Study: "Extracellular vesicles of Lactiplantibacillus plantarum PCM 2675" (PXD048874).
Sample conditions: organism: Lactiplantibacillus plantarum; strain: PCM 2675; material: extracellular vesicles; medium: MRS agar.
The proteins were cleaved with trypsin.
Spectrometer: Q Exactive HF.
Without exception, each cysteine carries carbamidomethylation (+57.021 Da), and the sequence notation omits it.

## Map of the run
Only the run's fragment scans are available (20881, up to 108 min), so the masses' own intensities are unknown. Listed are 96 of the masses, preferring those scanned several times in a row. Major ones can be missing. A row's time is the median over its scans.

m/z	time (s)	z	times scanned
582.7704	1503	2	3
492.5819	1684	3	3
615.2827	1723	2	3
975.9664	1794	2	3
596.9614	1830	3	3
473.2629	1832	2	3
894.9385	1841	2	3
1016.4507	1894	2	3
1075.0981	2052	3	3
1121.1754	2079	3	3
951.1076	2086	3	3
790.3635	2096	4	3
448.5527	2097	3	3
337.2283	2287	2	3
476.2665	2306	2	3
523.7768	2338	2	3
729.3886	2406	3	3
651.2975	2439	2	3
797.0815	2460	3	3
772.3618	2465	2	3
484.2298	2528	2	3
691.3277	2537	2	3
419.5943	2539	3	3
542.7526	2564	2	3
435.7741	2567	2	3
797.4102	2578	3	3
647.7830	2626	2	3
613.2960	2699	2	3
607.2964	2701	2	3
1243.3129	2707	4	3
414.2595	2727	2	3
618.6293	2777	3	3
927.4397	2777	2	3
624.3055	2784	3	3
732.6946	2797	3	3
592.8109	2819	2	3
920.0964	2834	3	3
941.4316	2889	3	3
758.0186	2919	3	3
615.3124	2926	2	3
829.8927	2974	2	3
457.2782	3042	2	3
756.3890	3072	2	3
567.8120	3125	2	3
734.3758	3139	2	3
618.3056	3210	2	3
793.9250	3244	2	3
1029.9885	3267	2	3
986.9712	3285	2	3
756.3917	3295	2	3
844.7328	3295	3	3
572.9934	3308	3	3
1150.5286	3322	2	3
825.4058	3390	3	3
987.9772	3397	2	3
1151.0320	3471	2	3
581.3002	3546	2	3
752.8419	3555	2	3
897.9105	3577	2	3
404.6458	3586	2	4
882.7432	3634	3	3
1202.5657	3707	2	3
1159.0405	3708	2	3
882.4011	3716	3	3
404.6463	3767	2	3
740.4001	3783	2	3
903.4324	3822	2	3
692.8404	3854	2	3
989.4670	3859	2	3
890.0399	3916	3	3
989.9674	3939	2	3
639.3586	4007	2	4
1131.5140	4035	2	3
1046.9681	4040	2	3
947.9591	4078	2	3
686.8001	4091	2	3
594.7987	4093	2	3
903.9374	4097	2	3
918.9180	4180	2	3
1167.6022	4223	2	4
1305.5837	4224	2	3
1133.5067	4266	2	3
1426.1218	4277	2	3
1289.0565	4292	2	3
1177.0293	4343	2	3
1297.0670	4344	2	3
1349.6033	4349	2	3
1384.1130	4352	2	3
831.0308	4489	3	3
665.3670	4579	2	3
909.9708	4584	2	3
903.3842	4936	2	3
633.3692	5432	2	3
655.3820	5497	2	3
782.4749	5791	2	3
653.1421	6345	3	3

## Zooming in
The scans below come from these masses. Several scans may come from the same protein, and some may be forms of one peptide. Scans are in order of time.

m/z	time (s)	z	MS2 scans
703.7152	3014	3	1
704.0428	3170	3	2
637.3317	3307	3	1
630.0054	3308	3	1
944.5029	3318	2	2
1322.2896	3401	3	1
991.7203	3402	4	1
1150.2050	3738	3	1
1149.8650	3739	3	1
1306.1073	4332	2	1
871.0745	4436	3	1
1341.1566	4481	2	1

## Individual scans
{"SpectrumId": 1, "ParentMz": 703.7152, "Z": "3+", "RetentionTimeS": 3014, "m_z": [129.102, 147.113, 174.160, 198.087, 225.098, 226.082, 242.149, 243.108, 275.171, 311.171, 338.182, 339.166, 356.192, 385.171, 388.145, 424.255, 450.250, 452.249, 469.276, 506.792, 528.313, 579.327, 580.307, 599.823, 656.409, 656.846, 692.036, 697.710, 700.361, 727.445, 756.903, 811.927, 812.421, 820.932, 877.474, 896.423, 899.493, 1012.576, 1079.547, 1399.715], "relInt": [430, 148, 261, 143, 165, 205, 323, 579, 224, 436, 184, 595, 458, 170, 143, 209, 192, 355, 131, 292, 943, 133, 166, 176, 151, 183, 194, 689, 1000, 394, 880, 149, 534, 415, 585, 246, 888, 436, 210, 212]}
Ions assigned: 147.113 y1+ +K | 275.171 y3+ +AG | 528.313 y6+ +PGV | 656.409 y7+ +K | 727.445 y8+ +A | 899.493 y10+ +GD | 450.250 y10++ | 1012.576 y11+ +I | 506.792 y11++ | 599.823 y13++ +GE | 656.846 y14++ +N | 1399.715 y15+ +S | 700.361 y15++ | 756.903 y16++ +I | 820.932 y17++ +Q | 877.474 y18++ +L | 243.108 b2+ +QN | 356.192 b3+ +I | 469.276 b4+ +L | 129.102 y1-H2O+ | 811.927 y17-H2O++ | 812.421 y17-NH3++ | 225.098 b2-H2O+ | 226.082 b2-NH3+ | 338.182 b3-H2O+ | 339.166 b3-NH3+ | 452.249 b4-NH3+ | 579.327 b5-H2O+ | 580.307 b5-NH3+ | 1079.547 b10-H2O+ | 697.710 p-H2O+++ | 242.149 int. LQ | 388.145 int. SNGE
Candidate peptides:
* QNILQISNGEIGDAKPGVAGK [high]
Source protein: Mucus-binding protein, LPXTG-motif cell wall anchor (lp_1643, F9UP14, Lactiplantibacillus plantarum)

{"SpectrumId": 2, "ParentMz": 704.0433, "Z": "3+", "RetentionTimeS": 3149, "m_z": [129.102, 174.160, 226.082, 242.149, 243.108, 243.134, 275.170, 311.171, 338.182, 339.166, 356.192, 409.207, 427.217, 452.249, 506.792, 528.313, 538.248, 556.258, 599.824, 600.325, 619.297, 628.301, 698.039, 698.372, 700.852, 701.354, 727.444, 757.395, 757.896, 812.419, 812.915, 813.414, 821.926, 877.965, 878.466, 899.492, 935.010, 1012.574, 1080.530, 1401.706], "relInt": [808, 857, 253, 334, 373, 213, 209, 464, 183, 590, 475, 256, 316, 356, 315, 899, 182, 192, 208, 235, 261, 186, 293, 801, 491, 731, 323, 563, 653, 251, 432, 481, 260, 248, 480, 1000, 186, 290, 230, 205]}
Against scan 1, this peptide measures about 0.98 Da heavier. Shared peaks include that scan's b3+, y3+, y6+, y8+, y10+, y11+, y11++ and y13++. Moved by the same mass, divided by the ion's charge: that scan's y15++ to 700.852, y16++ to 757.395, y18++ to 877.965.
Ions assigned: 275.170 y3+ +AGK | 528.313 y6+ +PGV | 727.444 y8+ +AK | 899.492 y10+ +GD | 1012.574 y11+ +I | 506.792 y11++ | 599.824 y13++ +GE | 700.852 y15++ +SN(+0.98) | 757.395 y16++ +I | 877.965 y18++ +LQ | 243.108 b2+ +QN | 356.192 b3+ +I | 129.102 y1-H2O+ | 812.419 y17-H2O++ | 812.915 y17-NH3++ | 226.082 b2-NH3+ | 338.182 b3-H2O+ | 339.166 b3-NH3+ | 452.249 b4-NH3+ | 1080.530 b10-H2O+ | 698.039 p-H2O+++ | 698.372 p-NH3+++ | 242.149 int. LQ | 243.134 int. EI | 600.325 y13++ iso1 | 701.354 y15++ iso1 | 757.896 y16++ iso1 | 813.414 y17-NH3++ iso1 | 878.466 y18++ iso1
Candidate peptides:
* QNILQISN(+0.98)GEIGDAKPGVAGK [fairly high]
Source protein: Mucus-binding protein, LPXTG-motif cell wall anchor (lp_1643, F9UP14, Lactiplantibacillus plantarum)

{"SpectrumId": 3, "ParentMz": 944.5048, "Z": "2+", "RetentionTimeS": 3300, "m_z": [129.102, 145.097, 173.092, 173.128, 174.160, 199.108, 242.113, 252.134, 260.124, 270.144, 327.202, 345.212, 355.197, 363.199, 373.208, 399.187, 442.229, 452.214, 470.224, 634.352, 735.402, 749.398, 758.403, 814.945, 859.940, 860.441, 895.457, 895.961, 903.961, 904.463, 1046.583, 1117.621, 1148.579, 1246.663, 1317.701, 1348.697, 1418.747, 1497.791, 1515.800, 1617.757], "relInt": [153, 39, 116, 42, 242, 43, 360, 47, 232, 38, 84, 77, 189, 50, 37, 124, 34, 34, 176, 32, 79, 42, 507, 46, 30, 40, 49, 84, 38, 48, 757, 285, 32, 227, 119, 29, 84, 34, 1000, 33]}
Ions assigned: 363.199 y3+ +TSR | 634.352 y6+ +TAV | 735.402 y7+ +T | 1046.583 y10+ +PTI | 1117.621 y11+ +A | 1246.663 y12+ +E | 1317.701 y13+ +A | 1418.747 y14+ +T | 1515.800 y15+ +P | 758.403 y15++ | 814.945 y16++ +I | 173.092 b2+ +TA | 260.124 b3+ +S | 373.208 b4+ +I | 1497.791 y15-H2O+ | 749.398 y15-H2O++ | 242.113 b3-H2O+ | 355.197 b4-H2O+ | 145.097 a2+ | 345.212 a4+ | 199.108 int. PT | 252.134 int. PTA-H2O | 270.144 int. PTA | 399.187 int. PTAE | 470.224 int. PTAEA
Candidate peptides:
* TASIPTAEAPTITTAVTSR [high]
Source protein: Mucus-binding protein, LPXTG-motif cell wall anchor (lp_1643, F9UP14, Lactiplantibacillus plantarum)

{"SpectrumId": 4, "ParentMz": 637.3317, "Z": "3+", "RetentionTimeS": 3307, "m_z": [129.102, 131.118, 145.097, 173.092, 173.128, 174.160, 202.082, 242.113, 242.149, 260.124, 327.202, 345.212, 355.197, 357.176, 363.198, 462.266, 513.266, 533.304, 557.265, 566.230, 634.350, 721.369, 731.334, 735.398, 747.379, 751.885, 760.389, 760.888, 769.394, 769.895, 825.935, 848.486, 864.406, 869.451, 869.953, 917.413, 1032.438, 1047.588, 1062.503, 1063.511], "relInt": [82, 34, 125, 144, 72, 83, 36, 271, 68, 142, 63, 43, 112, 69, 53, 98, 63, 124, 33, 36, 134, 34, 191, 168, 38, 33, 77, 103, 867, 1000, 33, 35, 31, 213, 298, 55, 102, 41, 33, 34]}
Against scan 3, the neutral mass is about 21.98 Da heavier. The peaks in common include scan 3's b2+, b3+, y3+, y6+ and y7+. Moved by the same mass, divided by the ion's charge: scan 3's y15++ to 769.394, y16++ to 825.935.
Ions assigned: 363.198 y3+ +TSR | 462.266 y4+ +V | 533.304 y5+ +A | 634.350 y6+ +T | 735.398 y7+ +T | 848.486 y8+ +I | 769.394 y15++ | 825.935 y16++ +I | 869.451 y17++ +S | 173.092 b2+ +TA | 260.124 b3+ +S | 864.406 b9+ | 1062.503 b11+ +PT | 760.389 y15-H2O++ | 242.113 b3-H2O+ | 355.197 b4-H2O+ | 145.097 a2+ | 760.888 y15-H2O++ iso1 | 769.895 y15++ iso1 | 869.953 y17++ iso1 | 1063.511 b11+ iso1
Candidate peptides:
* TASIPTAEAPTITTAVTSR, carrying a sodium ion in place of a proton (+21.982 Da) at an undetermined site [fairly high]
Source protein: Mucus-binding protein, LPXTG-motif cell wall anchor (lp_1643, F9UP14, Lactiplantibacillus plantarum)

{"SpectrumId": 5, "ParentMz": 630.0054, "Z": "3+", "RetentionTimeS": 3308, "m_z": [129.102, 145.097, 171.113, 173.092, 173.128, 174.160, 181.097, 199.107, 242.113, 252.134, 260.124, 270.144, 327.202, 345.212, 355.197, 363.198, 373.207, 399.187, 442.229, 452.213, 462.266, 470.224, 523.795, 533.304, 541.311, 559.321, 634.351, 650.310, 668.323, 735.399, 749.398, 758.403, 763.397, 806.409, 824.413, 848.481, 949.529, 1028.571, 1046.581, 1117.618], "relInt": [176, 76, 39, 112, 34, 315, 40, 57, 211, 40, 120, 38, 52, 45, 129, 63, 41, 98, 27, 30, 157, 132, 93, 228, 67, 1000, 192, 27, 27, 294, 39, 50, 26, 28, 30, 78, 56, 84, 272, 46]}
Same neutral mass as scan 3, in a different charge state and at about the same time. The peaks in common include scan 3's b3+, b4+, y3+, y6+, y7+, y10+, y11+ and y15++.
Ions assigned: 363.198 y3+ +TSR | 462.266 y4+ +V | 533.304 y5+ +A | 634.351 y6+ +T | 735.399 y7+ +T | 848.481 y8+ +I | 949.529 y9+ +T | 1046.581 y10+ +P | 523.795 y10++ | 1117.618 y11+ +A | 758.403 y15++ | 173.092 b2+ +TA | 260.124 b3+ +S | 373.207 b4+ +I | 1028.571 y10-H2O+ | 749.398 y15-H2O++ | 242.113 b3-H2O+ | 355.197 b4-H2O+ | 824.413 b9-H2O+ | 145.097 a2+ | 345.212 a4+ | 171.113 int. AV | 181.097 int. PT-H2O | 199.107 int. PT | 252.134 int. PTA-H2O | 270.144 int. PTA | 399.187 int. PTAE | 470.224 int. PTAEA
Candidate peptides:
* TASIPTAEAPTITTAVTSR [high]
Source protein: Mucus-binding protein, LPXTG-motif cell wall anchor (lp_1643, F9UP14, Lactiplantibacillus plantarum)

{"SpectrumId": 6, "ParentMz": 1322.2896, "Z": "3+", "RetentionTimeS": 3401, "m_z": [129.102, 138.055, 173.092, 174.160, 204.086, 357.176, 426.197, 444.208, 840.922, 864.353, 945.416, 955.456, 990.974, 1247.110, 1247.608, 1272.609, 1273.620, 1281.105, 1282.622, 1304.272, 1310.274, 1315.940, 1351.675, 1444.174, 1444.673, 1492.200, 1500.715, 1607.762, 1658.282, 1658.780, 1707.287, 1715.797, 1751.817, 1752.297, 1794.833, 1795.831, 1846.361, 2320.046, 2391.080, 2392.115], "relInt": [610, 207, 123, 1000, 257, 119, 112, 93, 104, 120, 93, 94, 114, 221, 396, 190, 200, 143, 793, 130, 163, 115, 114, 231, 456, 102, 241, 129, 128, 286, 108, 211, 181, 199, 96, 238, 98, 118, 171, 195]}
Ions assigned: 1351.675 y13+ | 840.922 y16++ +LTD | 955.456 y18++ +ND | 990.974 y19++ +A | 1444.174 y28++ | 1500.715 y29++ +L | 1607.762 y31++ +DV | 1658.282 y32++ +T | 1715.797 y33++ +D | 1794.833 y35++ +SA | 173.092 b2+ +TA | 864.353 b9+ | 129.102 y1-H2O+ | 1492.200 y29-NH3++ | 1707.287 y33-NH3++ | 357.176 b4-H2O+ | 444.208 b5-H2O+ | 945.416 b10-H2O+ | 1315.940 p-NH3+++ | 1444.673 y28++ iso1 | 1658.780 y32++ iso1
Candidate peptides:
* TATTSADTDVLNTETTSSSVANDLTDATTASQTRTETGK with an M+2 precursor [fairly high]
Source protein: Mucus-binding protein, LPXTG-motif cell wall anchor (lp_1643, F9UP14, Lactiplantibacillus plantarum)

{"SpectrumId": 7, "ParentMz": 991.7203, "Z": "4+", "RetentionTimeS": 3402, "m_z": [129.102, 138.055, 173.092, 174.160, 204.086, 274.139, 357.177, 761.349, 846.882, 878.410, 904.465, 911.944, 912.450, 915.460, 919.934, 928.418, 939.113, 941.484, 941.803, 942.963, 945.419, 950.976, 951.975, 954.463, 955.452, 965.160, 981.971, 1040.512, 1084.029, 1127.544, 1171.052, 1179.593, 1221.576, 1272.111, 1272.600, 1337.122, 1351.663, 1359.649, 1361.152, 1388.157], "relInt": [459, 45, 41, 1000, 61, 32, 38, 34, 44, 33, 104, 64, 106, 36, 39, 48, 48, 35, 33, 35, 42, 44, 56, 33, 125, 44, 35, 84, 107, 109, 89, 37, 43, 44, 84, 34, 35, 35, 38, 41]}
Ions assigned: 1179.593 y11+ | 1351.663 y13+ +AT | 955.452 y18++ | 1040.512 y20++ +VA | 1084.029 y21++ +S | 1127.544 y22++ +S | 1171.052 y23++ +S | 1221.576 y24++ +T | 1272.111 y25++ +T | 173.092 b2+ +TA | 274.139 b3+ +T | 129.102 y1-H2O+ | 981.971 y19-H2O++ | 357.177 b4-H2O+ | 945.419 b10-H2O+
Candidate peptides:
* TATTSADTDVLNTETTSSSVANDLTDATTASQTRTETGK with an M+1 precursor [fairly high]
Source protein: Mucus-binding protein, LPXTG-motif cell wall anchor (lp_1643, F9UP14, Lactiplantibacillus plantarum)

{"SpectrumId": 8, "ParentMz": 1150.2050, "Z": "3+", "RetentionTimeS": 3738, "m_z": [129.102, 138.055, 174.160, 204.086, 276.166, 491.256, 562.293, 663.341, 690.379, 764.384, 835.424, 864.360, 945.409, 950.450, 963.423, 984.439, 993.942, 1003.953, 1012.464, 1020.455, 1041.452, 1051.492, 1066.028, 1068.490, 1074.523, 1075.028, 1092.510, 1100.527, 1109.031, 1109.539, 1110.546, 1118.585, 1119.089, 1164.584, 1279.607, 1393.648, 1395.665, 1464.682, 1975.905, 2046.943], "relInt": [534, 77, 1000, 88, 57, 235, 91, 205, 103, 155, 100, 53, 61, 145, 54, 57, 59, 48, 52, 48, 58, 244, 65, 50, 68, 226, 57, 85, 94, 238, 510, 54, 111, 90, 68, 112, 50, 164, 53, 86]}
Ions assigned: 276.166 y2+ +TR | 491.256 y4+ +SQ | 562.293 y5+ +A | 663.341 y6+ +T | 764.384 y7+ +T | 835.424 y8+ +A | 950.450 y9+ +D | 1051.492 y10+ +T | 1164.584 y11+ +L | 1279.607 y12+ +D | 1393.648 y13+ +N | 1464.682 y14+ +A | 864.360 b9+ | 963.423 b10+ +V | 945.409 b10-H2O+
Candidate peptides:
* TATTSADTDVLNTETTSSSVANDLTDATTASQTR with an M+2 precursor [fairly high]
Source protein: Mucus-binding protein, LPXTG-motif cell wall anchor (lp_1643, F9UP14, Lactiplantibacillus plantarum)

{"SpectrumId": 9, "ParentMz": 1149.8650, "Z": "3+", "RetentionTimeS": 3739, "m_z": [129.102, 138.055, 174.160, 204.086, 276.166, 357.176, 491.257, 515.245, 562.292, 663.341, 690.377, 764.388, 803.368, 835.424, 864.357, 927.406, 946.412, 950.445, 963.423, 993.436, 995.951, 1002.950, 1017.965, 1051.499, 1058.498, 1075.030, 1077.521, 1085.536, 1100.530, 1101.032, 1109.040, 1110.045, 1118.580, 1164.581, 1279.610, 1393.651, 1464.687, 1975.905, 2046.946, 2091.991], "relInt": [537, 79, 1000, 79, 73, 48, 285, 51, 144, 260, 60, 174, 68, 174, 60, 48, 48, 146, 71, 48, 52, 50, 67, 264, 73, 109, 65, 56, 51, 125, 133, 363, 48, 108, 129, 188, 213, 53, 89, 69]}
Ions assigned: 276.166 y2+ +TR | 491.257 y4+ +SQ | 562.292 y5+ +A | 663.341 y6+ +T | 764.388 y7+ +T | 835.424 y8+ +A | 950.445 y9+ +D | 1051.499 y10+ +T | 1164.581 y11+ +L | 1279.610 y12+ +D | 1393.651 y13+ +N | 1464.687 y14+ +A | 864.357 b9+ | 963.423 b10+ +V | 357.176 b4-H2O+ | 515.245 b6-H2O+ | 1058.498 b11-H2O+
Candidate peptides:
* TATTSADTDVLNTETTSSSVANDLTDATTASQTR with an M+1 precursor [low]
* TATTSADTDVLN(+0.98)TETTSSSVANDLTDATTASQTR [low]
Source protein: Mucus-binding protein, LPXTG-motif cell wall anchor (lp_1643, F9UP14, Lactiplantibacillus plantarum)

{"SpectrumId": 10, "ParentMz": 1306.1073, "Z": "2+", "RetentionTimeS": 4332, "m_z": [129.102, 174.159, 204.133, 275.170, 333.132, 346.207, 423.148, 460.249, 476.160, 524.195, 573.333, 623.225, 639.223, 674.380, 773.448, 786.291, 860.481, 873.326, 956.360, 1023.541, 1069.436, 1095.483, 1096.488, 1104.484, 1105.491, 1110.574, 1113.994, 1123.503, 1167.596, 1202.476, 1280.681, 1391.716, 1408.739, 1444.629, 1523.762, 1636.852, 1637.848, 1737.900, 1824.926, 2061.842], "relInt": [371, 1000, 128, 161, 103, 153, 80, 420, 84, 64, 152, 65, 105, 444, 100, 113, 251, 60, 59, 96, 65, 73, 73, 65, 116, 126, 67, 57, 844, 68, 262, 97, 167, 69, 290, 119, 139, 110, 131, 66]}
Ions assigned: 204.133 y2+ +GK | 275.170 y3+ +A | 346.207 y4+ +A | 460.249 y5+ +N | 573.333 y6+ +I | 674.380 y7+ +T | 773.448 y8+ +V | 860.481 y9+ +S | 1023.541 y10+ +Y | 1110.574 y11+ +S | 1167.596 y12+ +G | 1280.681 y13+ +I | 1408.739 y14+ +Q | 1523.762 y15+ +D | 1636.852 y16+ +L | 1737.900 y17+ +T | 1824.926 y18+ +S | 423.148 b4+ | 524.195 b5+ +T | 639.223 b6+ +D | 786.291 b7+ +F | 873.326 b8+ +S | 1202.476 b11+ +TLD | 129.102 y1-H2O+ | 1391.716 y14-NH3+ | 956.360 b9-H2O+ | 1069.436 b10-H2O+ | 1637.848 y16+ iso1
Candidate peptides:
* YSGDTDFSTLDQIGSYSVTINAAGK with an M+1 precursor [fairly high]
Source protein: Mucus-binding protein, LPXTG-motif cell wall anchor (lp_1643, F9UP14, Lactiplantibacillus plantarum)

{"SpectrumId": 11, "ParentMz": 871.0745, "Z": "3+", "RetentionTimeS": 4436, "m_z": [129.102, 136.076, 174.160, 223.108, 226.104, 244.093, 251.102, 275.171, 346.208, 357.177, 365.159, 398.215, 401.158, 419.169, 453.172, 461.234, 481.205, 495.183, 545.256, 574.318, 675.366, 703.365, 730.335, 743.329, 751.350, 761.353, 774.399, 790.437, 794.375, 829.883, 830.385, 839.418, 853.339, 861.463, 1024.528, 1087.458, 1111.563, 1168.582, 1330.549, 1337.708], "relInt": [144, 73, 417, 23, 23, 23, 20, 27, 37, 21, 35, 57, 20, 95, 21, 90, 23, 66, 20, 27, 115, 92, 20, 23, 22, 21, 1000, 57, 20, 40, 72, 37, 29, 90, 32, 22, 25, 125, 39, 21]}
Ions assigned: 275.171 y3+ +AGK | 346.208 y4+ +A | 461.234 y5+ +N(+0.98) | 574.318 y6+ +I | 675.366 y7+ +T | 861.463 y9+ +SV | 1024.528 y10+ +Y | 1111.563 y11+ +S | 1168.582 y12+ +G | 251.102 b2+ +YS | 1087.458 b10+ | 1330.549 b12+ +DQ | 129.102 y1-H2O+ | 223.108 a2+ | 357.177 int. LDQ | 136.076 imm(Y)
Candidate peptides:
* YSGDTDFSTLDQIGSYSVTIN(+0.98)AAGK [high]
Source protein: Mucus-binding protein, LPXTG-motif cell wall anchor (lp_1643, F9UP14, Lactiplantibacillus plantarum)

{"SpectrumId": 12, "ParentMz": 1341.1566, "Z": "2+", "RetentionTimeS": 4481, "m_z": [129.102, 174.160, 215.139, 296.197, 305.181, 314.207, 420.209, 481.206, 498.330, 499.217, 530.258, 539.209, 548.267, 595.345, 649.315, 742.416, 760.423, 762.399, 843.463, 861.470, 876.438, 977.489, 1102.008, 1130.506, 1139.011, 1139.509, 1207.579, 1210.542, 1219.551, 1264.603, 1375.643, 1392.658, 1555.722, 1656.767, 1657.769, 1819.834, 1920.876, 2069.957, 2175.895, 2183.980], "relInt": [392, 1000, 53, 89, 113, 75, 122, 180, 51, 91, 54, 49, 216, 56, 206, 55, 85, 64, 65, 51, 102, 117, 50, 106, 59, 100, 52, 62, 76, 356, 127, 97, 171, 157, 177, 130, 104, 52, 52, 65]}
Ions assigned: 305.181 y3+ +TGK | 420.209 y4+ +D | 548.267 y6+ +GA | 649.315 y7+ +T | 762.399 y8+ +L | 876.438 y9+ +N | 977.489 y10+ +T | 1207.579 y12+ +TE | 1264.603 y13+ +G | 1392.658 y14+ +Q | 1555.722 y15+ +Y | 1656.767 y16+ +T | 1819.834 y17+ +Y | 1920.876 y18+ +T | 314.207 b3+ +VLT | 498.330 b5+ +LA | 760.423 b7+ +DF | 861.470 b8+ +T | 129.102 y1-H2O+ | 530.258 y6-H2O+ | 1375.643 y14-NH3+ | 296.197 b3-H2O+ | 595.345 b6-H2O+ | 742.416 b7-H2O+ | 843.463 b8-H2O+ | 215.139 int. LT | 1657.769 y16+ iso1
Candidate peptides:
* VLTLADFTYTYQGTETNLTGADTGK with an M+1 precursor [high]
Source protein: Mucus-binding protein, LPXTG-motif cell wall anchor (lp_1643, F9UP14, Lactiplantibacillus plantarum)

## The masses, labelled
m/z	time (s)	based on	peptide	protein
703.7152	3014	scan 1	QNILQISNGEIGDAKPGVAGK	Mucus-binding protein, LPXTG-motif cell wall anchor (F9UP14)
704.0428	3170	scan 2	QNILQISN(+0.98)GEIGDAKPGVAGK	Mucus-binding protein, LPXTG-motif cell wall anchor (F9UP14)
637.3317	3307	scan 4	TASIPTAEAPTITTAVTSR, carrying a sodium ion in place of a proton (+21.982 Da) at an undetermined site	Mucus-binding protein, LPXTG-motif cell wall anchor (F9UP14)
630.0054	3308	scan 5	TASIPTAEAPTITTAVTSR	Mucus-binding protein, LPXTG-motif cell wall anchor (F9UP14)
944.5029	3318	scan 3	TASIPTAEAPTITTAVTSR	Mucus-binding protein, LPXTG-motif cell wall anchor (F9UP14)
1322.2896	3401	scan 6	TATTSADTDVLNTETTSSSVANDLTDATTASQTRTETGK with an M+2 precursor	Mucus-binding protein, LPXTG-motif cell wall anchor (F9UP14)
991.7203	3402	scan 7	TATTSADTDVLNTETTSSSVANDLTDATTASQTRTETGK with an M+1 precursor	Mucus-binding protein, LPXTG-motif cell wall anchor (F9UP14)
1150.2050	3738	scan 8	TATTSADTDVLNTETTSSSVANDLTDATTASQTR with an M+2 precursor	Mucus-binding protein, LPXTG-motif cell wall anchor (F9UP14)
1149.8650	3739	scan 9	TATTSADTDVLNTETTSSSVANDLTDATTASQTR with an M+1 precursor (uncertain)	Mucus-binding protein, LPXTG-motif cell wall anchor (F9UP14)
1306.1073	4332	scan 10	YSGDTDFSTLDQIGSYSVTINAAGK with an M+1 precursor	Mucus-binding protein, LPXTG-motif cell wall anchor (F9UP14)
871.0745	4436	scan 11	YSGDTDFSTLDQIGSYSVTIN(+0.98)AAGK	Mucus-binding protein, LPXTG-motif cell wall anchor (F9UP14)
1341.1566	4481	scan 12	VLTLADFTYTYQGTETNLTGADTGK with an M+1 precursor	Mucus-binding protein, LPXTG-motif cell wall anchor (F9UP14)

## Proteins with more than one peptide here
- Scans 1, 2, 3, 4, 5, 6, 7, 8, 9, 10, 11 and 12: 6 peptides of Mucus-binding protein, LPXTG-motif cell wall anchor (lp_1643, F9UP14, Lactiplantibacillus plantarum). These scans cover residues 177-234, 358-382, 463-483 and 488-512 of its 2219 residues.